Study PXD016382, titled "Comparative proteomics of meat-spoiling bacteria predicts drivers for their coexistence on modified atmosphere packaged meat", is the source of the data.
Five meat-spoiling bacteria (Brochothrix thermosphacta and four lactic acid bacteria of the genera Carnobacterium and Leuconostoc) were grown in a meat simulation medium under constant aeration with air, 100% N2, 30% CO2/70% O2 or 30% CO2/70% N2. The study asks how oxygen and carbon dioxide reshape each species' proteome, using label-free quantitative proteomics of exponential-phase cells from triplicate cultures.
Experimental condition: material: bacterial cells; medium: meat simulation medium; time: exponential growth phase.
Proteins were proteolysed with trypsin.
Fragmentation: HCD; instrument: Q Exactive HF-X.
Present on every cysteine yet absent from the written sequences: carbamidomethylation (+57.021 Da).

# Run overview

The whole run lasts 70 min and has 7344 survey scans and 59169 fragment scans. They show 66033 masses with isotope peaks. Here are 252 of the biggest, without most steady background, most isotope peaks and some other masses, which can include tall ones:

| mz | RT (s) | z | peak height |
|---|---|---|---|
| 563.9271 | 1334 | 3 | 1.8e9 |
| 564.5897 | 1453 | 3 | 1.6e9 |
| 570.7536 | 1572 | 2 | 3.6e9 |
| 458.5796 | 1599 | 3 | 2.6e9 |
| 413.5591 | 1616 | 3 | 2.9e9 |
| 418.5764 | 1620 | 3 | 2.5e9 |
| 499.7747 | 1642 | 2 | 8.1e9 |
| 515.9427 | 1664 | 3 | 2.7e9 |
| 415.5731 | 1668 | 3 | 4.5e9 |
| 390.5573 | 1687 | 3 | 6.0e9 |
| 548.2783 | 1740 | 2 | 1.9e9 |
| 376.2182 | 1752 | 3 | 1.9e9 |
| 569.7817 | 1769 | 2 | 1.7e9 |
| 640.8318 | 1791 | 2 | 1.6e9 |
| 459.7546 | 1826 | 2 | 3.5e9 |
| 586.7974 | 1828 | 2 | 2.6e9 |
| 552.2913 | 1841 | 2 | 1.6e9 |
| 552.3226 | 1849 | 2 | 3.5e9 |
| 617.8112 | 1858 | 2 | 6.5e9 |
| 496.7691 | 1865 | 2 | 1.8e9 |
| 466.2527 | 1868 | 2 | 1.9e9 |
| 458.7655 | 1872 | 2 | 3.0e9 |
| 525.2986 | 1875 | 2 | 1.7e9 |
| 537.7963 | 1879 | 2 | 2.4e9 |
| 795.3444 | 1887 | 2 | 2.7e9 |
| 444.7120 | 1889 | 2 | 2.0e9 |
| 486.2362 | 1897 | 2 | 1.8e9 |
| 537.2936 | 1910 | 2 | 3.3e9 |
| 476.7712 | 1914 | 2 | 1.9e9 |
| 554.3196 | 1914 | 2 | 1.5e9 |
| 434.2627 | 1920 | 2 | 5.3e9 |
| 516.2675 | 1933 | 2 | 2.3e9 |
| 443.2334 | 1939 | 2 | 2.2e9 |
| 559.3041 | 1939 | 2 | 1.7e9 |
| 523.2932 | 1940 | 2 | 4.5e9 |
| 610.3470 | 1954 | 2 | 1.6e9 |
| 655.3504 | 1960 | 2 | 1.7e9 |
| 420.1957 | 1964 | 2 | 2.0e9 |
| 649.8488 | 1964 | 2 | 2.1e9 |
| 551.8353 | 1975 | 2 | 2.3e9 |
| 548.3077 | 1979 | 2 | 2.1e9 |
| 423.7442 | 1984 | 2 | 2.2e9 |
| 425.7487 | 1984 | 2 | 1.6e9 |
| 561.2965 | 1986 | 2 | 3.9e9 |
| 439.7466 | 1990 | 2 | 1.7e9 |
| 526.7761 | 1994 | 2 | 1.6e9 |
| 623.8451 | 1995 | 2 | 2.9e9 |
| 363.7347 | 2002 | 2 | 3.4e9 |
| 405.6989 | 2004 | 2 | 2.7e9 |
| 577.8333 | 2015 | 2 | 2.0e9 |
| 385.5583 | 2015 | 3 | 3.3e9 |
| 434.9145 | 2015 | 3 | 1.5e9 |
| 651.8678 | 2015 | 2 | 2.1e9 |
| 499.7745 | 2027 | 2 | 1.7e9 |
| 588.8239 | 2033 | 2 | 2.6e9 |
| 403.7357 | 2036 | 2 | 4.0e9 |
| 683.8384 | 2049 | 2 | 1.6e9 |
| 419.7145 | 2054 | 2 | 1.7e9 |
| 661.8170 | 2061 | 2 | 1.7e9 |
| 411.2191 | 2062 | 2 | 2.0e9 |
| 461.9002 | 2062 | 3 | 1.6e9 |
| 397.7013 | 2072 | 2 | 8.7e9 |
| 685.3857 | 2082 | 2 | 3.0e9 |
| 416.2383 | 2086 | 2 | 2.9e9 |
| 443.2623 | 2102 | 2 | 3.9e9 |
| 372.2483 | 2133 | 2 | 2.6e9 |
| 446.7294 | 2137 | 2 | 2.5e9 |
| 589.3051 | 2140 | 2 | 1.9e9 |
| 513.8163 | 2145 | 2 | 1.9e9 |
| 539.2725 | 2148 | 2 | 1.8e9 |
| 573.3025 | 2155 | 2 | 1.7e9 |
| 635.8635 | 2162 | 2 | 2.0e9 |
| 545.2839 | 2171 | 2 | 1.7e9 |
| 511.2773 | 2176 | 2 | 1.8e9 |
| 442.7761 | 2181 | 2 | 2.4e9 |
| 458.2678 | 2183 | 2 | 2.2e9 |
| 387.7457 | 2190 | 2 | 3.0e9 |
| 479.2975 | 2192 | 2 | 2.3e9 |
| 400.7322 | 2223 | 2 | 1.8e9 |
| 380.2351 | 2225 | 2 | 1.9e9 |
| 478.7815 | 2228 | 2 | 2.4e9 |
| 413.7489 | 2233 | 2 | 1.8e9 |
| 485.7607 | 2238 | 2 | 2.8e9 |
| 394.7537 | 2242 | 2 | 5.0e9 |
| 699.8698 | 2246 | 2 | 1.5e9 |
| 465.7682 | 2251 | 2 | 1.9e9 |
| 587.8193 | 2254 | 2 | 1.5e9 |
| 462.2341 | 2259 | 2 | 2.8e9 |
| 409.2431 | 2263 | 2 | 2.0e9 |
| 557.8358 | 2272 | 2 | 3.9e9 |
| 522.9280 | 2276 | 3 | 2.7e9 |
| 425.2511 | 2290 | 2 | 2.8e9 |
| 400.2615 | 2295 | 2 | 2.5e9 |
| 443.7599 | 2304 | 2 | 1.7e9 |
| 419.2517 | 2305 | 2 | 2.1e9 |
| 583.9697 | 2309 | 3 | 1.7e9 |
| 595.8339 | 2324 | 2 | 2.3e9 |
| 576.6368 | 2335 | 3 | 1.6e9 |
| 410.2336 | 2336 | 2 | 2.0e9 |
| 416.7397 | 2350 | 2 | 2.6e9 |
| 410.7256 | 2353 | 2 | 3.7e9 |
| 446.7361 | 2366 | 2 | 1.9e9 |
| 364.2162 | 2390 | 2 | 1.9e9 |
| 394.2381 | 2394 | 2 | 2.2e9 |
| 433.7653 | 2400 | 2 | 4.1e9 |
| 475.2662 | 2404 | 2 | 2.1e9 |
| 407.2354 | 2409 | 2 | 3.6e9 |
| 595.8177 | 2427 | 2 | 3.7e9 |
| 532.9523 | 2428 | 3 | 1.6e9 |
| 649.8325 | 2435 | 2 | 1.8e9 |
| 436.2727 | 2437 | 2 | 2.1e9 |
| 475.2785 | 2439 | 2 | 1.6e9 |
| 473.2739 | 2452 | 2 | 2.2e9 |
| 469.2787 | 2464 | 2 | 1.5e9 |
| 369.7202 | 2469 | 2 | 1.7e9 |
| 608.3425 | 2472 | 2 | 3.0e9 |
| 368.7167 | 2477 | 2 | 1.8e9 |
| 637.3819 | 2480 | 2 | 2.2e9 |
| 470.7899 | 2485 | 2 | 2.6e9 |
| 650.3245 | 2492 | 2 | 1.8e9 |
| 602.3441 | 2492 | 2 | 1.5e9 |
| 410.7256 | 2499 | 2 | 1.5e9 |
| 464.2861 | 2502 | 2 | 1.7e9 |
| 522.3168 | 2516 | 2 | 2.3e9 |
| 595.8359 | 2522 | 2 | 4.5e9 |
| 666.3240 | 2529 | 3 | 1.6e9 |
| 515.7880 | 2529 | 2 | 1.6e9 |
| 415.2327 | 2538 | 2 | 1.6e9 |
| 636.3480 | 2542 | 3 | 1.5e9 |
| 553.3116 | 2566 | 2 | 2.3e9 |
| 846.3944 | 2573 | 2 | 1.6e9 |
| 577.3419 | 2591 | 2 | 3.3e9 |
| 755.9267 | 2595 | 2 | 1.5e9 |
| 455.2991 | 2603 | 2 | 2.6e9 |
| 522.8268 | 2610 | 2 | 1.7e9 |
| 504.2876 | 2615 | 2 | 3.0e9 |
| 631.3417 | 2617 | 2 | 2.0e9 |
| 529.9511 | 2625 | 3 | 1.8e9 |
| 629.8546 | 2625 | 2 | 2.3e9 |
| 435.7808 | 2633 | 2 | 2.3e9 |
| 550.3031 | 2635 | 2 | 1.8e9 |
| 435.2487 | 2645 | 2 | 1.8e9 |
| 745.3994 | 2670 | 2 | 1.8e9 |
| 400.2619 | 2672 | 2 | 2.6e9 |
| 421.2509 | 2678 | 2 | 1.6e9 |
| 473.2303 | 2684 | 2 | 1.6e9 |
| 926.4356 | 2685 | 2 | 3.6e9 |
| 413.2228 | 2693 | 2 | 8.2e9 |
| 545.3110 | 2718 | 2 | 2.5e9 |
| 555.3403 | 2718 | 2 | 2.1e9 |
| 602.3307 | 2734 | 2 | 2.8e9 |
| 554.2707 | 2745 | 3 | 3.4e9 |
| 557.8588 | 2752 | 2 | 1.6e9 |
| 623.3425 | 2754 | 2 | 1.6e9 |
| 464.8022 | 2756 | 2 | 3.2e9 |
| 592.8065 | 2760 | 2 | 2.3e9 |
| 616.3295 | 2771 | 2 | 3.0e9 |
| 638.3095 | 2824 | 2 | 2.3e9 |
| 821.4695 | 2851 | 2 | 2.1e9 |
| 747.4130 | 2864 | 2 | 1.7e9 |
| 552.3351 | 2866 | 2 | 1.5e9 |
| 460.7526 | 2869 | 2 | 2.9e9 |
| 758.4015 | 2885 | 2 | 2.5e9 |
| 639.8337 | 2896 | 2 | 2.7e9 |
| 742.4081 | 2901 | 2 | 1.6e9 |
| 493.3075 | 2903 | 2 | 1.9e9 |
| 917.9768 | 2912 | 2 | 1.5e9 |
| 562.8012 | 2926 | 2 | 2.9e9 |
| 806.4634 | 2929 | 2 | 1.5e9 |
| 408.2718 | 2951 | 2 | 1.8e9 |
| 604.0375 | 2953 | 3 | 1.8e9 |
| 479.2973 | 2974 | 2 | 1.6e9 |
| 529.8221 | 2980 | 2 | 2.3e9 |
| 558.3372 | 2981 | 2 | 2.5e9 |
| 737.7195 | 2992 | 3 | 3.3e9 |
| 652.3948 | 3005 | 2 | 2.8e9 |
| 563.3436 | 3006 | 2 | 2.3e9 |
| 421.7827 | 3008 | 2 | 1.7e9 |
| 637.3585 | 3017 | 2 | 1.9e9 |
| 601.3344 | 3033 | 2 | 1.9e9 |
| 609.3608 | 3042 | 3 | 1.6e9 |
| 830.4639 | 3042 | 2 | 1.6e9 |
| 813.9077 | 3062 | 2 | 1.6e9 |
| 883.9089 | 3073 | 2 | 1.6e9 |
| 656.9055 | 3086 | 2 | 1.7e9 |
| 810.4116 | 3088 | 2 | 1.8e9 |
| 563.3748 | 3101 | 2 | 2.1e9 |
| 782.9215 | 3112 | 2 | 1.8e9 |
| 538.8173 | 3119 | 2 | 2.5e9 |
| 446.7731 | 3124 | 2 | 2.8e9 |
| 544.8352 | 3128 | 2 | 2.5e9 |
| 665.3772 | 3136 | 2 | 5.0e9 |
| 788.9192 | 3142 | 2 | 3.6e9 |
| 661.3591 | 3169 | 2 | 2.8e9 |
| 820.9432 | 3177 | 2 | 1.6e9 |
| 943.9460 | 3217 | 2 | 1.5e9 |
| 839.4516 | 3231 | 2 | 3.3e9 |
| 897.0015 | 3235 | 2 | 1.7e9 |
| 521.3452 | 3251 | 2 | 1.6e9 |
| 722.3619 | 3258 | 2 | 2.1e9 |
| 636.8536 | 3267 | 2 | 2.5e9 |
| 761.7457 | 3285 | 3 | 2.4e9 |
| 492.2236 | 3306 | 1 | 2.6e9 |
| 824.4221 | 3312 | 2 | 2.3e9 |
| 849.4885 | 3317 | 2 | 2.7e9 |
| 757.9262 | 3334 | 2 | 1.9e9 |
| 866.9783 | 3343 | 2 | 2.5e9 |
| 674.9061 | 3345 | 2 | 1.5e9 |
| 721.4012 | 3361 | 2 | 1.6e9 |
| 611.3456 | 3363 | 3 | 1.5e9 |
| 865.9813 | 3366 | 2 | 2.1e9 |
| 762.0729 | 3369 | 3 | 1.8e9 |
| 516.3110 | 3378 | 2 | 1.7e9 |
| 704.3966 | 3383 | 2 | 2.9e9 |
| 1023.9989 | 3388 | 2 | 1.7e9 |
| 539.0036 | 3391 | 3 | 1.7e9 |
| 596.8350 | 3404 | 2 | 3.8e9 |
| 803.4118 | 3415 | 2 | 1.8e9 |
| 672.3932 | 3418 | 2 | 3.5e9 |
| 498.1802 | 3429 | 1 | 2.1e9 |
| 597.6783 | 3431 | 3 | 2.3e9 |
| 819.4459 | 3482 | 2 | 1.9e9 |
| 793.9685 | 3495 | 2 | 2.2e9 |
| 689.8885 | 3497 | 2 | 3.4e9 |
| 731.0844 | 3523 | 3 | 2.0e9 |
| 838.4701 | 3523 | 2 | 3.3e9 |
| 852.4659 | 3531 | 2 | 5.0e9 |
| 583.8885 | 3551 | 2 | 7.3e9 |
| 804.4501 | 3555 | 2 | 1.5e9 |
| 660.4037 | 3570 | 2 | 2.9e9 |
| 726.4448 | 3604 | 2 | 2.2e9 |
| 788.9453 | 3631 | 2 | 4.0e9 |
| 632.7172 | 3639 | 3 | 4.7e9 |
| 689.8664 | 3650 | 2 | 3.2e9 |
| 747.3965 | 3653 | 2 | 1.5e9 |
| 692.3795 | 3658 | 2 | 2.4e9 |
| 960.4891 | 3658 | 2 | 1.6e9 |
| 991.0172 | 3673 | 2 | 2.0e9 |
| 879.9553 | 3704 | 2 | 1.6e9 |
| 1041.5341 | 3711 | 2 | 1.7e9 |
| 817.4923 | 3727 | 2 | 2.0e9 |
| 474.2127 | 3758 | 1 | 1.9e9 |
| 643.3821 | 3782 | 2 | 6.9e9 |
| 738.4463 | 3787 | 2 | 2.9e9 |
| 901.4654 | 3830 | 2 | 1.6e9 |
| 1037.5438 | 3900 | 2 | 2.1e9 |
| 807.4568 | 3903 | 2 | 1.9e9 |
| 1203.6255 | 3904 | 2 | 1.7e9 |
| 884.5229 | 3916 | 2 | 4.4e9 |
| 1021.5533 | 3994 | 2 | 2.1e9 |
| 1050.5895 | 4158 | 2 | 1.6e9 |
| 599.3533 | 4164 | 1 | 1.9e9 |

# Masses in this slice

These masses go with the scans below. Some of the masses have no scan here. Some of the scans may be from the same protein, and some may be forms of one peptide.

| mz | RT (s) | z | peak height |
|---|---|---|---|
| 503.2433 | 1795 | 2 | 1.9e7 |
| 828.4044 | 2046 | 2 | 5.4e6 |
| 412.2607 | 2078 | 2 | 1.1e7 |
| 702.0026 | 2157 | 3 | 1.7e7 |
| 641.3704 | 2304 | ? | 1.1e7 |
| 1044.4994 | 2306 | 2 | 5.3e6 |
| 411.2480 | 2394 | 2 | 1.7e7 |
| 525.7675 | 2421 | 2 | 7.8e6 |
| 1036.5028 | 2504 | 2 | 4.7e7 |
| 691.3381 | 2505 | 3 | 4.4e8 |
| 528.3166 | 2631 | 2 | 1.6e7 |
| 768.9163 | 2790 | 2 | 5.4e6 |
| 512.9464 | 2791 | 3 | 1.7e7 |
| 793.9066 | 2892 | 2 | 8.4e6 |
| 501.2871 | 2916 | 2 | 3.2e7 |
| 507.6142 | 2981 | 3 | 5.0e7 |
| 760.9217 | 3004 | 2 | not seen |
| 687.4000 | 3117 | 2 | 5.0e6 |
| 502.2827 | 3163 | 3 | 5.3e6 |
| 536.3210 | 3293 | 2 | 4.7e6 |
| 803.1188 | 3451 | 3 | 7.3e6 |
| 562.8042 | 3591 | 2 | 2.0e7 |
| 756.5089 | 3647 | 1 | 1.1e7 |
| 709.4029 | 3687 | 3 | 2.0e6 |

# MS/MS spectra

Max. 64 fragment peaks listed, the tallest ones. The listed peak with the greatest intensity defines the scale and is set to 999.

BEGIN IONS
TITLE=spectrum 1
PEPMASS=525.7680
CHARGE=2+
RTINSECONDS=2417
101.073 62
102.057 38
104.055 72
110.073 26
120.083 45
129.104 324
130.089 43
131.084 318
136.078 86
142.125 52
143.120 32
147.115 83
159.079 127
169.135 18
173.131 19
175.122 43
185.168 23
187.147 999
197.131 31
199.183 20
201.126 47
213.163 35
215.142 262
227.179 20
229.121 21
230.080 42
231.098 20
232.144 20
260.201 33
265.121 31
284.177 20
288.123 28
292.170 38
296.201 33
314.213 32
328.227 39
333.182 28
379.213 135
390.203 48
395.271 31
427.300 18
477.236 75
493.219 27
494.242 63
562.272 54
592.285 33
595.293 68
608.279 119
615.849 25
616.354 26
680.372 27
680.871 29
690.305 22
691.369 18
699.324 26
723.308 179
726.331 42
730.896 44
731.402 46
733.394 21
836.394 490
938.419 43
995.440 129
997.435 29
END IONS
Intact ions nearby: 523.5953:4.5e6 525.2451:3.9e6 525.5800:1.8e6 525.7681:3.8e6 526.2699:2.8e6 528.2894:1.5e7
Labelled peaks:
m/z 147.115: y1 +K
m/z 333.182: y3 +GE
m/z 390.203: y4 +G
m/z 477.236: y5 +S
m/z 608.279: y6 +M
m/z 723.308: y7 +D
m/z 836.394: y8 +L
m/z 215.142: b2 +TI
m/z 328.227: b3 +L
m/z 129.104: y1-H2O
m/z 130.089: y1-NH3
m/z 197.131: b2-H2O
m/z 187.147: a2
m/z 199.183: IL-CO internal
m/z 201.126: LD-CO internal
m/z 227.179: IL internal
m/z 229.121: LD internal
m/z 102.057: E immonium
m/z 104.055: M immonium
Rank 1: TILDMSGGEK (confidence 99%)
Source protein: Cell division protein FtsK (CNY62_00040, A0A291KJB9)

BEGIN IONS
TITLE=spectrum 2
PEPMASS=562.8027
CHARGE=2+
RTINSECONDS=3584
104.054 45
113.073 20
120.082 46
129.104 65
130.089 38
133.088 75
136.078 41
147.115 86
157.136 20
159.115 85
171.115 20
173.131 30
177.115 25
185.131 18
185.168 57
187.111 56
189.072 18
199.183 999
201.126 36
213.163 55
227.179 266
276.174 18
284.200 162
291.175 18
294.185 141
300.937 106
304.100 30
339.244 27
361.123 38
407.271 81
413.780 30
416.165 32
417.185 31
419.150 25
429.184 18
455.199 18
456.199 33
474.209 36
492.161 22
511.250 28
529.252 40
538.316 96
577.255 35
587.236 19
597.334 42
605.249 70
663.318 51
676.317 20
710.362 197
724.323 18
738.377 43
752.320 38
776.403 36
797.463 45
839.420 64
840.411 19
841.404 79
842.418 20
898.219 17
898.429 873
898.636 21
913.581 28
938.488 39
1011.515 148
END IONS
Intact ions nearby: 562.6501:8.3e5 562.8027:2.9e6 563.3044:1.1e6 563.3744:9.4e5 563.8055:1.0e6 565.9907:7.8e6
Labelled peaks:
m/z 147.115: y1 +K
m/z 294.185: y2 +F
m/z 407.271: y3 +L
m/z 538.316: y4 +M
m/z 710.362: y6 +GD
m/z 841.404: y7 +M
m/z 898.429: y8 +G
m/z 1011.515: y9 +L
m/z 227.179: b2 +LL
m/z 284.200: b3 +G
m/z 129.104: y1-H2O
m/z 130.089: y1-NH3
m/z 276.174: y2-H2O
m/z 199.183: a2
m/z 171.115: LG internal
m/z 189.072: GM internal
m/z 304.100: MGD internal
m/z 361.123: GMGD internal
m/z 417.185: GDML internal
m/z 104.054: M immonium
m/z 120.082: F immonium
Rank 1: LLGMGDMLFK (confidence 99%)
Source protein: Cell division protein FtsK (CNY62_00040, A0A291KJB9)

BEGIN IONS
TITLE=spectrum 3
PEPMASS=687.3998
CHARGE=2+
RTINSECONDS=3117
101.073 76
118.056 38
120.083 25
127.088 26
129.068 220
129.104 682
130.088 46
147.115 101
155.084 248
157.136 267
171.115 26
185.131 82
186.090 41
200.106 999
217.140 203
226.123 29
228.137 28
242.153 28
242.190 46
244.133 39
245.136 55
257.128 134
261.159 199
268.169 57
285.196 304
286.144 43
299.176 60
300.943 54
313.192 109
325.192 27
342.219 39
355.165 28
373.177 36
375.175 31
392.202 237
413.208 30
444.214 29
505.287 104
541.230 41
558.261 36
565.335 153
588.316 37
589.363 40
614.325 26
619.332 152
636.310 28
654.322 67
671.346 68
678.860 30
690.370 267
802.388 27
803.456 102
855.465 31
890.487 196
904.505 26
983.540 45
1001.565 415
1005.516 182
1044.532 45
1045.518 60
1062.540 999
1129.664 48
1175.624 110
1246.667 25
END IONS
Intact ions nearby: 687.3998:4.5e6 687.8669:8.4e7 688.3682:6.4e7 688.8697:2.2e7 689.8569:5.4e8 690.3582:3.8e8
Labelled peaks:
m/z 147.115: y1 +K
m/z 589.363: y5
m/z 904.505: y8 +SID
m/z 1001.565: y9 +P
m/z 1129.664: y10 +K
m/z 565.335: y10++
m/z 245.136: b2 +MI
m/z 129.104: y1-H2O
m/z 130.088: y1-NH3
m/z 217.140: a2
Rank 1: MIKPSIDSLLEK (confidence 90%)
Source protein: DNA-directed RNA polymerase subunit omega (rpoZ, A0A291KIU7)
Another precursor seems to contribute: GAAIGDSLANIMNK [z=2] - b2 129.068, b3 200.106, y2 261.159, b4 313.192, y3 392.202, y4 505.287, y5 619.332, y6 690.370, y7 803.456, y8 890.487, y9 1005.516, y10 1062.540, y11 1175.624, y12 1246.667

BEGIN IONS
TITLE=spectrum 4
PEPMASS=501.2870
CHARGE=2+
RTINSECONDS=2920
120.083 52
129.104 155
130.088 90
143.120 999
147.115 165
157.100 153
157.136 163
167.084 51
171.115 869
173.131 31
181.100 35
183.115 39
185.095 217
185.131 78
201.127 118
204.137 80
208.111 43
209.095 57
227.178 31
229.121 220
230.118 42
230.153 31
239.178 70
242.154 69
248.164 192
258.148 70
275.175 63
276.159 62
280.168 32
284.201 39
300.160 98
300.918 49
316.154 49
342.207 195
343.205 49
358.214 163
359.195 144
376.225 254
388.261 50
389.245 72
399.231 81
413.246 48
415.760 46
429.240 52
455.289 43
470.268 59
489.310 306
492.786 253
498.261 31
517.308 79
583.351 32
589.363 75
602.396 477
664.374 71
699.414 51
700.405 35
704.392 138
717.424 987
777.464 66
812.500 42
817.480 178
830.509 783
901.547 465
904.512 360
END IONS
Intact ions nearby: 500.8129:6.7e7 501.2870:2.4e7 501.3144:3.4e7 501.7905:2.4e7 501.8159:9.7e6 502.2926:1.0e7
Compared with scan 3, this peptide measures about 372.23 Da lighter. Shared peaks include that scan's y1, y5 and y8.
Labelled peaks:
m/z 147.115: y1 +K
m/z 276.159: y2 +E
m/z 389.245: y3 +L
m/z 589.363: y5 +SL
m/z 704.392: y6 +D
m/z 817.480: y7 +I
m/z 904.512: y8 +S
m/z 185.095: b2 +PS
m/z 129.104: y1-H2O
m/z 130.088: y1-NH3
m/z 258.148: y2-H2O
m/z 167.084: b2-H2O
m/z 280.168: b3-H2O
m/z 157.100: a2
Rank 1: PSIDSLLEK (confidence 99%)
Source protein: DNA-directed RNA polymerase subunit omega (rpoZ, A0A291KIU7)

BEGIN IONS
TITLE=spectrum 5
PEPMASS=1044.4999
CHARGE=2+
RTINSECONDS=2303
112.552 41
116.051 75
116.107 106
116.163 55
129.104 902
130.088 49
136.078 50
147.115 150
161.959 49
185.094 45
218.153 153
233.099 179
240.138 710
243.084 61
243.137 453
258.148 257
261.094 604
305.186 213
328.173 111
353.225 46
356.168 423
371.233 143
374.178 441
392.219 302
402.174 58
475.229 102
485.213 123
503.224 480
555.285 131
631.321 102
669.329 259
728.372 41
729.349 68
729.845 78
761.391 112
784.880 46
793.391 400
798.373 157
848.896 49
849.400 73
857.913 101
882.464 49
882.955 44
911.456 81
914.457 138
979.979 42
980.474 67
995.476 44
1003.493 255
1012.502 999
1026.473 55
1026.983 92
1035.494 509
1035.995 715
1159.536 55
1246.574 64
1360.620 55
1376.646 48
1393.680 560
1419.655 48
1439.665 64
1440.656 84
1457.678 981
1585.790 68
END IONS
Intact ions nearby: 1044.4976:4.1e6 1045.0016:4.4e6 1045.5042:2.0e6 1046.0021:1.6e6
Labelled peaks:
m/z 147.115: y1 +K
m/z 218.153: y2 +A
m/z 305.186: y3 +S
m/z 392.219: y4 +S
m/z 555.285: y5 +Y
m/z 669.329: y6 +N
m/z 798.373: y7 +E
m/z 911.456: y8 +L
m/z 1012.502: y9 +T
m/z 1159.536: y10 +M(+15.99)
m/z 1246.574: y11 +S
m/z 1360.620: y12 +N
m/z 1457.678: y13 +P
m/z 729.349: y13++
m/z 793.391: y14++ +K
m/z 857.913: y15++ +E
m/z 914.457: y16++ +L
m/z 979.979: y17++ +M
m/z 261.094: b2 +EM
m/z 374.178: b3 +L
m/z 503.224: b4 +E
m/z 631.321: b5 +K
m/z 728.372: b6 +P
m/z 848.896: b14++
m/z 129.104: y1-H2O
m/z 130.088: y1-NH3
m/z 995.476: y9-NH3
m/z 1393.680: y13-CH4SO
m/z 1439.665: y13-H2O
m/z 1440.656: y13-NH3
m/z 761.391: y14-CH4SO++
m/z 784.880: y14-NH3++
m/z 849.400: y15-NH3++
m/z 243.084: b2-H2O
m/z 356.168: b3-H2O
m/z 485.213: b4-H2O
m/z 233.099: a2
m/z 475.229: a4
m/z 1035.494: parent-H2O++
m/z 1035.995: parent-NH3++
m/z 240.138: EK-H2O internal
m/z 243.137: LE internal
m/z 258.148: EK internal
m/z 353.225: LEK-H2O internal
m/z 371.233: LEK internal
m/z 136.078: Y immonium
m/z 729.845: y13++ isotope
m/z 980.474: y17++ isotope
Rank 1: EMLEKPNSM(+15.99)TLENYSSAK (confidence 99%)
Source protein: DNA-directed RNA polymerase subunit omega (rpoZ, A0A291KIU7)

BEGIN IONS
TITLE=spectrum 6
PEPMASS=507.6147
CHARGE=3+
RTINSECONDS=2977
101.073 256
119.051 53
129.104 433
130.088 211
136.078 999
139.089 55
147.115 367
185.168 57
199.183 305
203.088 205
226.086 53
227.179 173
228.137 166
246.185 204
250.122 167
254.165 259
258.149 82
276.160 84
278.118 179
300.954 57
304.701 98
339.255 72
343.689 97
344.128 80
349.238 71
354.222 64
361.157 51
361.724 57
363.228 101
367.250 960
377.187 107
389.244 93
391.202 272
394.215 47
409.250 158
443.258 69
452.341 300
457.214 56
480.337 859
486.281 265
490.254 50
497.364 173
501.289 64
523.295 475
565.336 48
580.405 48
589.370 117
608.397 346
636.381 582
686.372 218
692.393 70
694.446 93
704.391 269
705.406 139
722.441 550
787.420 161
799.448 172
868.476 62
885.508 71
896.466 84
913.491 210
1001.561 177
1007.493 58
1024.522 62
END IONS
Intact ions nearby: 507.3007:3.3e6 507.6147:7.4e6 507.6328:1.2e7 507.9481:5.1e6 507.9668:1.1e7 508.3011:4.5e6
Compared with scan 3, this peptide measures about 147.04 Da heavier. The peaks in common include scan 3's y1, y5, y9 and y10++.
Labelled peaks:
m/z 147.115: y1 +K
m/z 276.160: y2 +E
m/z 389.244: y3 +L
m/z 589.370: y5 +SL
m/z 704.391: y6 +D
m/z 409.250: y7++ +I
m/z 1001.561: y9 +PS
m/z 501.289: y9++
m/z 565.336: y10++ +K
m/z 129.104: y1-H2O
m/z 130.088: y1-NH3
m/z 258.149: y2-H2O
m/z 686.372: y6-H2O
m/z 343.689: y6-H2O++
m/z 868.476: b8-CH4SO
m/z 486.281: parent-CH4SO+++
Rank 1: MM(+15.99)IKPSIDSLLEK (confidence 55%); alternatively M(+15.99)MIKPSIDSLLEK (confidence 45%)
Source protein: DNA-directed RNA polymerase subunit omega (rpoZ, A0A291KIU7)
Another precursor seems to contribute: RPLIQNYLNYVK [z=3] - y2 246.185, b2 254.165, b3 367.250, b4 480.337, y4 523.295, b5 608.397, y5 636.381, b6 722.441, y6 799.448, b7 885.508, y7 913.491

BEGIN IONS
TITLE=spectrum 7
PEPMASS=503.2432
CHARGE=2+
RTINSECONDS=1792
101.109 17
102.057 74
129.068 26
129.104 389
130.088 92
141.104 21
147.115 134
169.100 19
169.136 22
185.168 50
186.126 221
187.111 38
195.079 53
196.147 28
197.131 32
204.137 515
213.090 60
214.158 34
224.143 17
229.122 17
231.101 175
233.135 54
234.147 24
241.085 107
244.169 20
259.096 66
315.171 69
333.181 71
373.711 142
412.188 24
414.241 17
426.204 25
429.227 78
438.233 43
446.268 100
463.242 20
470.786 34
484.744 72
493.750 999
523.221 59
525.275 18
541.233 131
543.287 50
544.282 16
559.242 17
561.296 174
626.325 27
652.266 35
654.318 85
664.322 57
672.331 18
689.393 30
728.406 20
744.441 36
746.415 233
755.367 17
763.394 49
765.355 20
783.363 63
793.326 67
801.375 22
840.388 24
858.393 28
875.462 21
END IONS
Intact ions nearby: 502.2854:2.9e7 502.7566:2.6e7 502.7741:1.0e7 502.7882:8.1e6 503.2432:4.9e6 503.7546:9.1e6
Labelled peaks:
m/z 793.326: y6
m/z 185.168: a2
Rank 1: IVDEMENR (confidence 55%)
Source protein: Cell division protein FtsK (CNY62_00040, A0A291KJB9), if the peptide is right

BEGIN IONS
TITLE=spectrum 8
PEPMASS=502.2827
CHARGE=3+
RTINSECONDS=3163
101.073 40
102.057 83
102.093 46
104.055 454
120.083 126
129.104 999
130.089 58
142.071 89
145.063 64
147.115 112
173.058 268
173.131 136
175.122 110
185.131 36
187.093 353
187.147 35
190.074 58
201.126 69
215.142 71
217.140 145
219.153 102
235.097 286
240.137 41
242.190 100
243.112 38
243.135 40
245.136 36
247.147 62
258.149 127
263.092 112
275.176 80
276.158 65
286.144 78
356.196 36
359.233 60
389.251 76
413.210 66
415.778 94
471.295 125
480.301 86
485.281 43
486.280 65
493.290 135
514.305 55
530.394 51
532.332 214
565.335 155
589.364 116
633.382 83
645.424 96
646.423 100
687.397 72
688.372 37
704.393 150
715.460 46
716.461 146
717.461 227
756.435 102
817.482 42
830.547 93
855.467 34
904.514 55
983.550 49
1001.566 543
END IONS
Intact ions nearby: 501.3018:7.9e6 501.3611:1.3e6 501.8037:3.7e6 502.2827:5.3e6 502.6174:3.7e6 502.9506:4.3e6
Compared with scan 3, the neutral mass is about 131.04 Da heavier. Recurring here: that scan's y1, y5, y8, y9 and y10++.
Labelled peaks:
m/z 147.115: y1 +K
m/z 276.158: y2 +E
m/z 589.364: y5 +SLL
m/z 704.393: y6 +D
m/z 817.482: y7 +I
m/z 904.514: y8 +S
m/z 1001.566: y9 +P
m/z 565.335: y10++ +K
m/z 687.397: y12++ +MI
m/z 263.092: b2 +MM
m/z 129.104: y1-H2O
m/z 130.089: y1-NH3
m/z 258.149: y2-H2O
m/z 983.550: y9-H2O
m/z 235.097: a2
m/z 413.210: PSID internal
m/z 102.057: E immonium
m/z 104.055: M immonium
Rank 1: MMIKPSIDSLLEK (confidence 99%)
Source protein: DNA-directed RNA polymerase subunit omega (rpoZ, A0A291KIU7)

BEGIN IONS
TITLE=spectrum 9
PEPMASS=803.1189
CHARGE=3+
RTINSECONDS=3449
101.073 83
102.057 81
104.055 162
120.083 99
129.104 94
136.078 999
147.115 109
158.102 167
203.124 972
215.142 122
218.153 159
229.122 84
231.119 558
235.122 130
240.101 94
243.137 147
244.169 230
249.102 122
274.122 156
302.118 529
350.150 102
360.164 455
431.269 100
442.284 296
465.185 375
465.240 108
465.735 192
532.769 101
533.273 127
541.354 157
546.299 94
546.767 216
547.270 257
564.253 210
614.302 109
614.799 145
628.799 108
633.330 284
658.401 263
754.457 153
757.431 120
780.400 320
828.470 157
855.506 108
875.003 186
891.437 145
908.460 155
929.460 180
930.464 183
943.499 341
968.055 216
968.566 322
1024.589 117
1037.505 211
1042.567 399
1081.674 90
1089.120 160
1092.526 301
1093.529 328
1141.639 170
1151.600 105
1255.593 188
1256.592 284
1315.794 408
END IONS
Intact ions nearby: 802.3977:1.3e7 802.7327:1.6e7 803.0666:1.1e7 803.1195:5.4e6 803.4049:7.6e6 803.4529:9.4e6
Labelled peaks:
m/z 147.115: y1 +K
m/z 244.169: y2 +P
m/z 754.457: y7
m/z 855.506: y8 +T
m/z 1081.674: y10 +LL
m/z 1315.794: y12 +PH
m/z 658.401: y12++
m/z 875.003: y16++
m/z 968.055: y18++ +SV
m/z 1024.589: y19++ +L
m/z 1089.120: y20++ +E
m/z 231.119: b2 +MV
m/z 360.164: b3 +E
m/z 129.104: y1-H2O
m/z 203.124: a2
m/z 215.142: LT internal
m/z 229.122: VE internal
m/z 235.122: PH internal
m/z 243.137: EL internal
m/z 102.057: E immonium
m/z 104.055: M immonium
m/z 136.078: Y immonium
Rank 1: MVELSVYNGVPHLLTPVVTNPK (confidence 99%)
Source protein: Cell division protein FtsK (CNY62_00040, A0A291KJB9)
Another precursor seems to contribute: DWYVVDATDVPLGR [z=2] - b2 302.118, y4 442.284, b3 465.185, y5 541.354, b4 564.253, y7 757.431, y8 828.470, y9 943.499, y10 1042.567, y11 1141.639

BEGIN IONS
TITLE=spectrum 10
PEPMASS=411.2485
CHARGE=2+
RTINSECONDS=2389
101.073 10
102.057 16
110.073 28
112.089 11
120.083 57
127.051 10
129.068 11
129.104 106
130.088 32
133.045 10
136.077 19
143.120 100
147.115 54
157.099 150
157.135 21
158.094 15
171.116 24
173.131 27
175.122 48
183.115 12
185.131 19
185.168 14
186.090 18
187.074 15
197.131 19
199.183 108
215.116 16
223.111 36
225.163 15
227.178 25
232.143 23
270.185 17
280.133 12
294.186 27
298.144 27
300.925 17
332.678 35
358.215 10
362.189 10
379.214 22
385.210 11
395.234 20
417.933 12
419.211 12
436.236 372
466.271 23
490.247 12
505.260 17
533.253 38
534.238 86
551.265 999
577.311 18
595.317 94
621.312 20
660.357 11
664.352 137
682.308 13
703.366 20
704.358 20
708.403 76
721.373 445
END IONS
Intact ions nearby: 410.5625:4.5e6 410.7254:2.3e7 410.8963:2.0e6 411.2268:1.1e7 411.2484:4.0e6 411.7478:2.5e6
Labelled peaks:
m/z 147.115: y1 +K
m/z 294.186: y2 +F
m/z 395.234: y3 +T
m/z 466.271: y4 +A
m/z 595.317: y5 +E
m/z 708.403: y6 +L
m/z 227.178: b2 +IL
m/z 129.104: y1-H2O
m/z 130.088: y1-NH3
m/z 577.311: y5-H2O
m/z 199.183: a2
m/z 102.057: E immonium
m/z 120.083: F immonium
Rank 1: ILEATFK (confidence 90%)
Source protein: Cell division protein FtsK (CNY62_00040, A0A291KJB9)

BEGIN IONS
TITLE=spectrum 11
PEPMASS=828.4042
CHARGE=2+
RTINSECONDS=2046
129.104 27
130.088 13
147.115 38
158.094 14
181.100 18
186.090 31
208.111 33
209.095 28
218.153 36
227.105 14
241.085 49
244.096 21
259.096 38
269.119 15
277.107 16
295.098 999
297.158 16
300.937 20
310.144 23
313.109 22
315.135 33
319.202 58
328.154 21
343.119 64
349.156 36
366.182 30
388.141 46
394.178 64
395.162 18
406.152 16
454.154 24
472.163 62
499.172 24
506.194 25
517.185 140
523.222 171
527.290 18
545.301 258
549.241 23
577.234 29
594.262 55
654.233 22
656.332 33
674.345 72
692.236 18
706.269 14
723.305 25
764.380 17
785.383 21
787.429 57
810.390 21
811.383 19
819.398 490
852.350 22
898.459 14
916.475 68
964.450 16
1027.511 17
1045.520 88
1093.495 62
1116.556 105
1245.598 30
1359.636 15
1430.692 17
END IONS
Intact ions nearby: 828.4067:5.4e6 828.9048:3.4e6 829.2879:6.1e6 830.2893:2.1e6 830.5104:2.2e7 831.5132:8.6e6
Labelled peaks:
m/z 147.115: y1 +K
m/z 218.153: y2 +A
m/z 319.202: y3 +T
m/z 545.301: y5 +PE
m/z 674.345: y6 +E
m/z 787.429: y7 +I
m/z 916.475: y8 +E
m/z 1045.520: y9 +E
m/z 1116.556: y10 +A
m/z 1245.598: y11 +E
m/z 1359.636: y12 +N
m/z 1430.692: y13 +A
m/z 764.380: y14++ +P
m/z 297.158: b3 +QPA
m/z 129.104: y1-H2O
m/z 130.088: y1-NH3
m/z 527.290: y5-H2O
m/z 656.332: y6-H2O
m/z 898.459: y8-H2O
m/z 1027.511: y9-H2O
m/z 208.111: b2-H2O
m/z 209.095: b2-NH3
m/z 394.178: b4-NH3
m/z 523.222: b5-NH3
m/z 594.262: b6-NH3
m/z 723.305: b7-NH3
m/z 852.350: b8-NH3
m/z 964.450: b9-H2O
m/z 1093.495: b10-H2O
m/z 819.398: parent-H2O++
m/z 158.094: AN-CO internal
m/z 186.090: AN internal
m/z 227.105: EP internal
m/z 241.085: EE-H2O internal
m/z 244.096: NE internal
m/z 259.096: EE internal
m/z 310.144: PET-H2O internal
m/z 315.135: ANE internal
m/z 328.154: PET internal
Rank 1: QPANEAEEIEPETAK (confidence 99%)
Source protein: Cell division protein FtsK (CNY62_00040, A0A291KJB9)

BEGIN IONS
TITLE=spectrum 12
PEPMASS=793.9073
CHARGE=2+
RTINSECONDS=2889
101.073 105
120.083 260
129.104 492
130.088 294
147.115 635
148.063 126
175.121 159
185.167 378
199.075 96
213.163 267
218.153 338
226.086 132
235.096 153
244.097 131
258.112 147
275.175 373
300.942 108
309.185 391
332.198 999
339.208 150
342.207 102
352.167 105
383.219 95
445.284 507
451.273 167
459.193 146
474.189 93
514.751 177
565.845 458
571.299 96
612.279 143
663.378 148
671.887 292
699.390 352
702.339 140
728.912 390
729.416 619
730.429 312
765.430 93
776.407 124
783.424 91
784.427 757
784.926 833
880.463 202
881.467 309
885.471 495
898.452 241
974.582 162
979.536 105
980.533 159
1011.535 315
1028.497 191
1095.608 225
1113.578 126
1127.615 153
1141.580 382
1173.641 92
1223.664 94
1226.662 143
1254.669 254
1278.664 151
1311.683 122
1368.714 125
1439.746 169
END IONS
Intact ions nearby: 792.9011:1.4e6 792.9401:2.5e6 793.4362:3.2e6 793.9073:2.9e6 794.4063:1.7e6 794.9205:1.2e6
Labelled peaks:
m/z 148.063: y1 +E
m/z 235.096: y2 +S
m/z 702.339: y6
m/z 699.390: b6
m/z 885.471: b7 +W
m/z 1095.608: b9 +PI
m/z 1223.664: b10 +Q
m/z 1439.746: b12 +ES
m/z 474.189: y4-H2O
m/z 101.073: Q immonium
Rank 1: RVNVTEWPIQESE (confidence 90%)
Source protein: Cell division protein FtsK (CNY62_00040, A0A291KJB9)

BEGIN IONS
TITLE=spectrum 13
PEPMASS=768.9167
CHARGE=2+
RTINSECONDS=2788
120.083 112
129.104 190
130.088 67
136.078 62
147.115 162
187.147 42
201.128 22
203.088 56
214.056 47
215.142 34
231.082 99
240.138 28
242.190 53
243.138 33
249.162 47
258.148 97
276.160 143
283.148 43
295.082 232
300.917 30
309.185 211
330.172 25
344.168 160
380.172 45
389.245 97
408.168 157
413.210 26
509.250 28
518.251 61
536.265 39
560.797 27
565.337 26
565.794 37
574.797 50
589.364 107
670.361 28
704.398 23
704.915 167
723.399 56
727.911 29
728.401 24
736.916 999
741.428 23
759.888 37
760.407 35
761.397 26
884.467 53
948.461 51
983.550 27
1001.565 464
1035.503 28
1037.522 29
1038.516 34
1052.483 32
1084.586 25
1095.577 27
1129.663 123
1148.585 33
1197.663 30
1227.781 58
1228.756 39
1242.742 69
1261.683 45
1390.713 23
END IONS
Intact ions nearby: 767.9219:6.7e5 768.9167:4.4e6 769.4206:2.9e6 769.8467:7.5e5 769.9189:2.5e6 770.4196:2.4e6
Compared with scan 8, the neutral mass is about 31.99 Da heavier. The peaks in common include scan 8's y1, y2, y5, y6, y9 and y10++. Shifted by that mass: scan 8's b2 to 295.082.
Labelled peaks:
m/z 147.115: y1 +K
m/z 276.160: y2 +E
m/z 389.245: y3 +L
m/z 589.364: y5 +SL
m/z 704.398: y6 +D
m/z 1001.565: y9 +PSI
m/z 1129.663: y10 +K
m/z 565.337: y10++
m/z 1242.742: y11 +I
m/z 295.082: b2 +M(+15.99)M(+15.99)
m/z 408.168: b3 +I
m/z 536.265: b4 +K
m/z 948.461: b8
m/z 1035.503: b9 +S
m/z 518.251: b9++
m/z 1148.585: b10 +L
m/z 574.797: b10++
m/z 1261.683: b11 +L
m/z 1390.713: b12 +E
m/z 129.104: y1-H2O
m/z 130.088: y1-NH3
m/z 258.148: y2-H2O
m/z 983.550: y9-H2O
m/z 231.082: b2-CH4SO
m/z 344.168: b3-CH4SO
m/z 884.467: b8-CH4SO
m/z 509.250: b9-H2O++
m/z 1084.586: b10-CH4SO
m/z 565.794: b10-H2O++
m/z 380.172: a3
m/z 736.916: parent-CH4SO++
m/z 760.407: parent-NH3++
m/z 201.128: SI internal
m/z 215.142: LE-CO internal
m/z 242.190: IK internal
m/z 243.138: LE internal
m/z 413.210: PSID internal
Rank 1: M(+15.99)M(+15.99)IKPSIDSLLEK (confidence 99%)
Source protein: DNA-directed RNA polymerase subunit omega (rpoZ, A0A291KIU7)

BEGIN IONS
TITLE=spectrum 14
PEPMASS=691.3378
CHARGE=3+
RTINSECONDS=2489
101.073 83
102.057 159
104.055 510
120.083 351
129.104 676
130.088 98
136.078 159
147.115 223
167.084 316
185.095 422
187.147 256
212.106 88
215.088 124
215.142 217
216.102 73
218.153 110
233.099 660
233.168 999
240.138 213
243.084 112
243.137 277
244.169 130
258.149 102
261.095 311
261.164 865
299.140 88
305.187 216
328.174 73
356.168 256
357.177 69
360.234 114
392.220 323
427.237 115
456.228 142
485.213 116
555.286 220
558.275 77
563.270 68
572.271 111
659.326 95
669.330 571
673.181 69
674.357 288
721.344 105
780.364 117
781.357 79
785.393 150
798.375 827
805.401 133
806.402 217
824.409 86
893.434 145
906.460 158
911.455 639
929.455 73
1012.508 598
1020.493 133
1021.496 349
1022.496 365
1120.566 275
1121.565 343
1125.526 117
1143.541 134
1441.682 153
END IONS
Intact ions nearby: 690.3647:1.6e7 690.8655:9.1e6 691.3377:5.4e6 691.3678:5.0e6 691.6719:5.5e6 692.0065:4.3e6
Against scan 5, this peptide measures about 15.99 Da lighter. Shared peaks include that scan's y2, y3, y4, y5, y6, y7, y8 and y9. Shifted by that mass, divided by the ion's charge: scan 5's y10 to 1143.541, y13 to 1441.682, y13++ to 721.344, y14++ to 785.393, y16++ to 906.460.
Labelled peaks:
m/z 147.115: y1 +K
m/z 218.153: y2 +A
m/z 305.187: y3 +S
m/z 392.220: y4 +S
m/z 555.286: y5 +Y
m/z 669.330: y6 +N
m/z 798.375: y7 +E
m/z 911.455: y8 +L
m/z 1012.508: y9 +T
m/z 1143.541: y10 +M
m/z 1441.682: y13 +PNS
m/z 721.344: y13++
m/z 785.393: y14++ +K
m/z 906.460: y16++ +LE
m/z 261.095: b2 +EM
m/z 929.455: b8
m/z 129.104: y1-H2O
m/z 130.088: y1-NH3
m/z 780.364: y7-H2O
m/z 563.270: y10-H2O++
m/z 243.084: b2-H2O
m/z 356.168: b3-H2O
m/z 485.213: b4-H2O
m/z 824.409: b7-H2O
m/z 102.057: a1
m/z 233.099: a2
m/z 187.147: TL-CO internal
m/z 212.106: PN internal
m/z 215.142: TL internal
m/z 240.138: EK-H2O internal
m/z 243.137: LE internal
m/z 258.149: EK internal
m/z 299.140: PNS internal
m/z 427.237: KPNS internal
m/z 104.055: M immonium
m/z 136.078: Y immonium
Rank 1: EMLEKPNSMTLENYSSAK (confidence 99%)
Source protein: DNA-directed RNA polymerase subunit omega (rpoZ, A0A291KIU7)
Another precursor seems to contribute: FIVSQMGGGQVEK [z=2] - b2 261.164, b3 360.234, y7 674.357, y8 805.401, y10 1020.493

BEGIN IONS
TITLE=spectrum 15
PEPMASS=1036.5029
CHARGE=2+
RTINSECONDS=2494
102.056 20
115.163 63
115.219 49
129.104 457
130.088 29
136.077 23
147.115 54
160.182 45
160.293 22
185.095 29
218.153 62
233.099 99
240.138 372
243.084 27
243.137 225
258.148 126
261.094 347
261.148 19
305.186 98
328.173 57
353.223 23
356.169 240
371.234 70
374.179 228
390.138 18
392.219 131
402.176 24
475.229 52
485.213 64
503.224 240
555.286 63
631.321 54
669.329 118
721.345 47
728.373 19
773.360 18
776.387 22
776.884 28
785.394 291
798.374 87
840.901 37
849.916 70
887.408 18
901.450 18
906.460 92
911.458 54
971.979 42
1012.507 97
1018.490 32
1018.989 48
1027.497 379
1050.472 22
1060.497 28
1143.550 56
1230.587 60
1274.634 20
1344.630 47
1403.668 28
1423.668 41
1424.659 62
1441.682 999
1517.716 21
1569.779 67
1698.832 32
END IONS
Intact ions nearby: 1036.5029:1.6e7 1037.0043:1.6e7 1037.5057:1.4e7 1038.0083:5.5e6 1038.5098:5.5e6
Same neutral mass as scan 14, at another charge and at about the same time. Recurring here: scan 14's y7, y8, y9, y10, y13, y13++, y14++ and y16++.
Labelled peaks:
m/z 147.115: y1 +K
m/z 218.153: y2 +A
m/z 305.186: y3 +S
m/z 392.219: y4 +S
m/z 555.286: y5 +Y
m/z 669.329: y6 +N
m/z 798.374: y7 +E
m/z 911.458: y8 +L
m/z 1012.507: y9 +T
m/z 1143.550: y10 +M
m/z 1230.587: y11 +S
m/z 1344.630: y12 +N
m/z 1441.682: y13 +P
m/z 721.345: y13++
m/z 1569.779: y14 +K
m/z 785.394: y14++
m/z 1698.832: y15 +E
m/z 849.916: y15++
m/z 906.460: y16++ +L
m/z 971.979: y17++ +M
m/z 261.094: b2 +EM
m/z 374.179: b3 +L
m/z 503.224: b4 +E
m/z 631.321: b5 +K
m/z 728.373: b6 +P
m/z 1060.497: b9 +NSM
m/z 1274.634: b11 +TL
m/z 1403.668: b12 +E
m/z 1517.716: b13 +N
m/z 840.901: b14++ +Y
m/z 129.104: y1-H2O
m/z 130.088: y1-NH3
m/z 1423.668: y13-H2O
m/z 1424.659: y13-NH3
m/z 776.387: y14-H2O++
m/z 776.884: y14-NH3++
m/z 243.084: b2-H2O
m/z 356.169: b3-H2O
m/z 485.213: b4-H2O
m/z 102.056: a1
m/z 233.099: a2
m/z 475.229: a4
m/z 1027.497: parent-H2O++
m/z 240.138: EK-H2O internal
m/z 243.137: LE internal
m/z 258.148: EK internal
m/z 353.223: LEK-H2O internal
m/z 371.234: LEK internal
m/z 136.077: Y immonium
Rank 1: EMLEKPNSMTLENYSSAK (confidence 99%)
Source protein: DNA-directed RNA polymerase subunit omega (rpoZ, A0A291KIU7)

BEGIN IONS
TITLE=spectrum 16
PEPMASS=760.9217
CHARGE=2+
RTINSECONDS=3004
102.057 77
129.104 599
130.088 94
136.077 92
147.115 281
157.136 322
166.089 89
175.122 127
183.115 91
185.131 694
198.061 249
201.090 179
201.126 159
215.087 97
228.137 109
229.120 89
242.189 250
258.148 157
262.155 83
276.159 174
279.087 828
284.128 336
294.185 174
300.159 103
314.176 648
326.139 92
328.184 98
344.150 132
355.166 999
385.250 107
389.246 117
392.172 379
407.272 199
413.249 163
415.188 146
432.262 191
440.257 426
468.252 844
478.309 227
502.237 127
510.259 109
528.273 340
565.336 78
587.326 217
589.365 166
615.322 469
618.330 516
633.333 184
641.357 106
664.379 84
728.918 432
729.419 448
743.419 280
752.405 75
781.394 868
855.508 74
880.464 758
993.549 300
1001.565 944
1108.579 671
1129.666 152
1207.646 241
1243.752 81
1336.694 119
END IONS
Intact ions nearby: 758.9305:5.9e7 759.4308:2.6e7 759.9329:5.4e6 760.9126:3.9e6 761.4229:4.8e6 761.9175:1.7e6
Compared with scan 13, this peptide measures about 15.99 Da lighter. Recurring here: that scan's y1, y2, y3, y5, y9, y10 and y10++. Shifted by that mass, divided by the ion's charge: that scan's b2 to 279.087, b3 to 392.172, b9++ to 510.259.
Labelled peaks:
m/z 147.115: y1 +K
m/z 276.159: y2 +E
m/z 389.246: y3 +L
m/z 589.365: y5 +SL
m/z 1001.565: y9
m/z 1129.666: y10 +K
m/z 565.336: y10++
m/z 279.087: b2 +M(+15.99)M
m/z 392.172: b3 +I
m/z 510.259: b9++
m/z 129.104: y1-H2O
m/z 130.088: y1-NH3
m/z 258.148: y2-H2O
m/z 215.087: b2-CH4SO
m/z 728.918: parent-CH4SO++
m/z 752.405: parent-NH3++
m/z 102.057: E immonium
m/z 729.419: parent-CH4SO++ isotope
Rank 1: M(+15.99)MIKPSIDSLLEK (confidence 75%); alternatively MM(+15.99)IKPSIDSLLEK (confidence 25%)
Source protein: DNA-directed RNA polymerase subunit omega (rpoZ, A0A291KIU7)
Another precursor seems to contribute: IAEVDIVYGEGISR [z=2] - y1 175.122, b2 185.131, y2 262.155, b3 314.176, y4 432.262, b5 528.273, y6 618.330, b6 641.357, y7 781.394, y8 880.464, y9 993.549, y10 1108.579, y11 1207.646, y12 1336.694

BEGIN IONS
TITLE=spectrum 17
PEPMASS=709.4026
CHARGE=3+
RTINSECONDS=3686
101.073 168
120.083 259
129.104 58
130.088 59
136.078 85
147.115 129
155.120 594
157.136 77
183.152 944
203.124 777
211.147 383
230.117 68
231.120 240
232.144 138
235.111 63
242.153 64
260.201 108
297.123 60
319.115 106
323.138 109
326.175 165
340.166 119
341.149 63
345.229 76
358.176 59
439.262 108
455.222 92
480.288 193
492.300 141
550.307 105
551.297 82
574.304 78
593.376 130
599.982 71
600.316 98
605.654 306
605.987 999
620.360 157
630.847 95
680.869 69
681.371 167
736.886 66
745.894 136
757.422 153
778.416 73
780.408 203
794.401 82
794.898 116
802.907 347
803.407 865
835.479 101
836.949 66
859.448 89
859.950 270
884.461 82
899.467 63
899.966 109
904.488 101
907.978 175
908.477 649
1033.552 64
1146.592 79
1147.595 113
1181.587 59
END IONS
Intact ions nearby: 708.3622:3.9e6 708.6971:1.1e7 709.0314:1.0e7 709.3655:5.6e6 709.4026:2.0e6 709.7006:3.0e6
Labelled peaks: none made
Rank 1: unknown

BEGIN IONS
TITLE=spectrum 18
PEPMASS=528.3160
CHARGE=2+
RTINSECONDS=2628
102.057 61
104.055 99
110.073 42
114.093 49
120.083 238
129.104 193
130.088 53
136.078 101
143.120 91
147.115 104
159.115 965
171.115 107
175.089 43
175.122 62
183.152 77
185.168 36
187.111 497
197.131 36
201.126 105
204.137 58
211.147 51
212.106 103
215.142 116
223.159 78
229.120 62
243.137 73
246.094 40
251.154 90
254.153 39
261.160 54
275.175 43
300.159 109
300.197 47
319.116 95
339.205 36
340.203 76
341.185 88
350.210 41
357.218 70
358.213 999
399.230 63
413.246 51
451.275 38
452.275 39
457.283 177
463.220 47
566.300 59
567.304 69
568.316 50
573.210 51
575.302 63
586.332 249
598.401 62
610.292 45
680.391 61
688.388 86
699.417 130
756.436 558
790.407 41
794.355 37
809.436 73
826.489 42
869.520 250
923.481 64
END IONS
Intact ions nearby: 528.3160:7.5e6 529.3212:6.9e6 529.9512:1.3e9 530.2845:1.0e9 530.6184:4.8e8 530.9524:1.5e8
Labelled peaks:
m/z 147.115: y1 +K
m/z 261.160: y2 +N
m/z 358.213: y3 +P
m/z 457.283: y4 +V
m/z 586.332: y5 +E
m/z 699.417: y6 +I
m/z 350.210: y6++
m/z 756.436: y7 +G
m/z 869.520: y8 +I
m/z 187.111: b2 +SV
m/z 300.197: b3 +I
m/z 357.218: b4 +G
m/z 129.104: y1-H2O
m/z 130.088: y1-NH3
m/z 340.203: y3-H2O
m/z 341.185: y3-NH3
m/z 568.316: y5-H2O
m/z 339.205: b4-H2O
m/z 159.115: a2
m/z 143.120: IG-CO internal
m/z 171.115: IG internal
m/z 197.131: VP internal
m/z 201.126: EV-CO internal
m/z 212.106: PN internal
m/z 215.142: IE-CO internal
m/z 229.120: EV internal
m/z 243.137: IE internal
m/z 300.159: GIE internal
m/z 399.230: GIEV internal
m/z 413.246: IGIE internal
m/z 102.057: E immonium
Rank 1: SVIGIEVPNK (confidence 99%)
Source protein: Cell division protein FtsK (CNY62_00040, A0A291KJB9)

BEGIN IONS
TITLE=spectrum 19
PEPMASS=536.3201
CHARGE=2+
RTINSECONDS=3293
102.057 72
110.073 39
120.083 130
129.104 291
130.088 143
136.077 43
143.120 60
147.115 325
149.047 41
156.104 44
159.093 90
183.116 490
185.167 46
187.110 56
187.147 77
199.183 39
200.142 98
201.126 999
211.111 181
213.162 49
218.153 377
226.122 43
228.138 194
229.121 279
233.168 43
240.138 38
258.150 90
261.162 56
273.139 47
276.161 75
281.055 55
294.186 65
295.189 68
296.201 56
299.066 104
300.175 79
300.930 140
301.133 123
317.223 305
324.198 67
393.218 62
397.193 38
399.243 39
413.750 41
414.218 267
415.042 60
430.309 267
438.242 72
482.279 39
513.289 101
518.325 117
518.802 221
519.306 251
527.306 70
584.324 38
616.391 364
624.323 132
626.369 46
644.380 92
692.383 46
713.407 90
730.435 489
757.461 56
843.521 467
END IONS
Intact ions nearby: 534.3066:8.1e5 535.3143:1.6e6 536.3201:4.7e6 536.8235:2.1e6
Labelled peaks:
m/z 147.115: y1 +K
m/z 218.153: y2 +A
m/z 317.223: y3 +V
m/z 430.309: y4 +L
m/z 616.391: y5 +W
m/z 730.435: y6 +N
m/z 843.521: y7 +L
m/z 229.121: b2 +EV
m/z 129.104: y1-H2O
m/z 130.088: y1-NH3
m/z 200.142: y2-H2O
m/z 713.407: y6-NH3
m/z 413.750: y7-NH3++
m/z 211.111: b2-H2O
m/z 324.198: b3-H2O
m/z 438.242: b4-H2O
m/z 624.323: b5-H2O
m/z 102.057: a1
m/z 201.126: a2
m/z 185.167: VL-CO internal
m/z 213.162: VL internal
m/z 228.138: LN internal
m/z 273.139: NW-CO internal
m/z 300.175: WL internal
m/z 301.133: NW internal
m/z 399.243: WLV internal
m/z 414.218: LNW internal
m/z 513.289: VLNW internal
m/z 527.306: LNWL internal
m/z 159.093: W immonium
Rank 1: EVLNWLVAK (confidence 99%)
Source protein: Cell division protein FtsK (CNY62_00040, A0A291KJB9)

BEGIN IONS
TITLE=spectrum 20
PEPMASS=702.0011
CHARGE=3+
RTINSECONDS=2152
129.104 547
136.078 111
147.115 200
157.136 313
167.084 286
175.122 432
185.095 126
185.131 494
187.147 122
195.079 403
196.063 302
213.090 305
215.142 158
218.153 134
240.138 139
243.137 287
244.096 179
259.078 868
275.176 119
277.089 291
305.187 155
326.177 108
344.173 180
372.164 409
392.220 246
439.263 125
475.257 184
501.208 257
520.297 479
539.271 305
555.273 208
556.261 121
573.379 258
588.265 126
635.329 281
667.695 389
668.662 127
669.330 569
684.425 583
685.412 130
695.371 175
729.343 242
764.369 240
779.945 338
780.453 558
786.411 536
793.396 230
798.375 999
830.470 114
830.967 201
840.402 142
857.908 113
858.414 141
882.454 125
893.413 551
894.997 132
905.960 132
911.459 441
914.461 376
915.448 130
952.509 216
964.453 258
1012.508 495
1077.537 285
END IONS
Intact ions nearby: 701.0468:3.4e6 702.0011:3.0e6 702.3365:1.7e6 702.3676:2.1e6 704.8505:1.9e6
Relative to scan 5, the neutral mass is about 16.00 Da heavier. The peaks in common include scan 5's y6, y7, y8, y9, y13++, y14++, y15++ and y16++. Moved by the same mass: scan 5's b2 to 277.089.
Labelled peaks:
m/z 147.115: y1 +K
m/z 218.153: y2 +A
m/z 305.187: y3 +S
m/z 392.220: y4 +S
m/z 669.330: y6 +NY
m/z 798.375: y7 +E
m/z 911.459: y8 +L
m/z 1012.508: y9 +T
m/z 729.343: y13++
m/z 793.396: y14++ +K
m/z 857.908: y15++ +E
m/z 914.461: y16++ +L
m/z 277.089: b2 +EM(+15.99)
m/z 858.414: b7
m/z 129.104: y1-H2O
m/z 882.454: y16-CH4SO++
m/z 213.090: b2-CH4SO
m/z 259.078: b2-H2O
m/z 326.177: b3-CH4SO
m/z 372.164: b3-H2O
m/z 501.208: b4-H2O
m/z 840.402: b7-H2O
m/z 588.265: b10-H2O++
m/z 136.078: Y immonium
Rank 1: EM(+15.99)LEKPNSM(+15.99)TLENYSSAK (confidence 99%)
Source protein: DNA-directed RNA polymerase subunit omega (rpoZ, A0A291KIU7)

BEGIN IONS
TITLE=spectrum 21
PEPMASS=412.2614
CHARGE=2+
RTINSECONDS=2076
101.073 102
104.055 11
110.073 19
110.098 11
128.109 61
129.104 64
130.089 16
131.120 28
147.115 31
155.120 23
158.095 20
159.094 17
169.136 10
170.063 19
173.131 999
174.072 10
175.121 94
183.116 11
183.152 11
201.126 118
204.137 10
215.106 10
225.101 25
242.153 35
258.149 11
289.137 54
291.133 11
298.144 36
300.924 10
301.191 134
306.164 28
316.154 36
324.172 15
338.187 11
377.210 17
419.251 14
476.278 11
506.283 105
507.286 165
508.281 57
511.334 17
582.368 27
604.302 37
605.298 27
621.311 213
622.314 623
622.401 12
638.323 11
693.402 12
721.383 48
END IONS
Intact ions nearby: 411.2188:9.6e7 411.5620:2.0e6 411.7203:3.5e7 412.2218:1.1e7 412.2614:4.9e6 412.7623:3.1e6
Labelled peaks:
m/z 147.115: y1 +K
m/z 204.137: y2 +G
m/z 301.191: y3 +P
m/z 511.334: y5 +PI
m/z 582.368: y6 +A
m/z 242.153: b2 +IQ
m/z 129.104: y1-H2O
m/z 130.089: y1-NH3
m/z 693.402: y7-NH3
m/z 101.073: Q immonium
Rank 1: IQAPIPGK (confidence 90%)
Source protein: Cell division protein FtsK (CNY62_00040, A0A291KJB9)
Another precursor seems to contribute: TVDSLMR [z=2] - y1 175.121, b2 201.126, y2 306.164, b3 316.154, y3 419.251, y4 506.283, y5 621.311

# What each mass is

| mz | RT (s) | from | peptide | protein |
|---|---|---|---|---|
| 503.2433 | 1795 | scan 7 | IVDEMENR (uncertain) | Cell division protein FtsK (A0A291KJB9), if the peptide is right |
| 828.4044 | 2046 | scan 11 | QPANEAEEIEPETAK | Cell division protein FtsK (A0A291KJB9) |
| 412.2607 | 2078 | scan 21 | IQAPIPGK | Cell division protein FtsK (A0A291KJB9) |
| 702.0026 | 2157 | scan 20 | EM(+15.99)LEKPNSM(+15.99)TLENYSSAK | rpoZ |
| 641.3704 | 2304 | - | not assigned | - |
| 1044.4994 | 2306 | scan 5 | EMLEKPNSM(+15.99)TLENYSSAK | rpoZ |
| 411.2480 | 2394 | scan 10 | ILEATFK | Cell division protein FtsK (A0A291KJB9) |
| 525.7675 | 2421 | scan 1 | TILDMSGGEK | Cell division protein FtsK (A0A291KJB9) |
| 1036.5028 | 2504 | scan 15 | EMLEKPNSMTLENYSSAK | rpoZ |
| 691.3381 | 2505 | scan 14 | EMLEKPNSMTLENYSSAK | rpoZ |
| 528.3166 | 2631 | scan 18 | SVIGIEVPNK | Cell division protein FtsK (A0A291KJB9) |
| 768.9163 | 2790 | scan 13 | M(+15.99)M(+15.99)IKPSIDSLLEK | rpoZ |
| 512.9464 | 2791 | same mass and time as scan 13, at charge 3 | M(+15.99)M(+15.99)IKPSIDSLLEK | rpoZ |
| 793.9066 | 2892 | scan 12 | RVNVTEWPIQESE | Cell division protein FtsK (A0A291KJB9) |
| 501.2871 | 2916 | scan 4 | PSIDSLLEK | rpoZ |
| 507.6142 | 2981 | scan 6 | MM(+15.99)IKPSIDSLLEK (site uncertain) | rpoZ |
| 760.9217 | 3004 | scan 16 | M(+15.99)MIKPSIDSLLEK (site uncertain) | rpoZ |
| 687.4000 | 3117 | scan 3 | MIKPSIDSLLEK | rpoZ |
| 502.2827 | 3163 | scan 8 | MMIKPSIDSLLEK | rpoZ |
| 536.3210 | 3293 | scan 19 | EVLNWLVAK | Cell division protein FtsK (A0A291KJB9) |
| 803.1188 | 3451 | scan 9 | MVELSVYNGVPHLLTPVVTNPK | Cell division protein FtsK (A0A291KJB9) |
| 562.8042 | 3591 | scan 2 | LLGMGDMLFK | Cell division protein FtsK (A0A291KJB9) |
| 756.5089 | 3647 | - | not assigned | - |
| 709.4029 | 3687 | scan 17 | not assigned | - |

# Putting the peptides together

- Scans 1, 2, 9, 10, 11, 12, 18, 19 and 21: 9 peptides of Cell division protein FtsK (CNY62_00040, A0A291KJB9). These scans cover residues 145-153, 175-189, 286-292, 343-360, 445-466, 590-609 and 717-729 of its 729 residues. Scan 7 may belong here too.
- Scans 3, 4, 5, 6, 8, 13, 14, 15, 16 and 20: 4 peptides of DNA-directed RNA polymerase subunit omega (rpoZ, A0A291KIU7). These scans cover residues 1-13 and 30-47 of its 71 residues.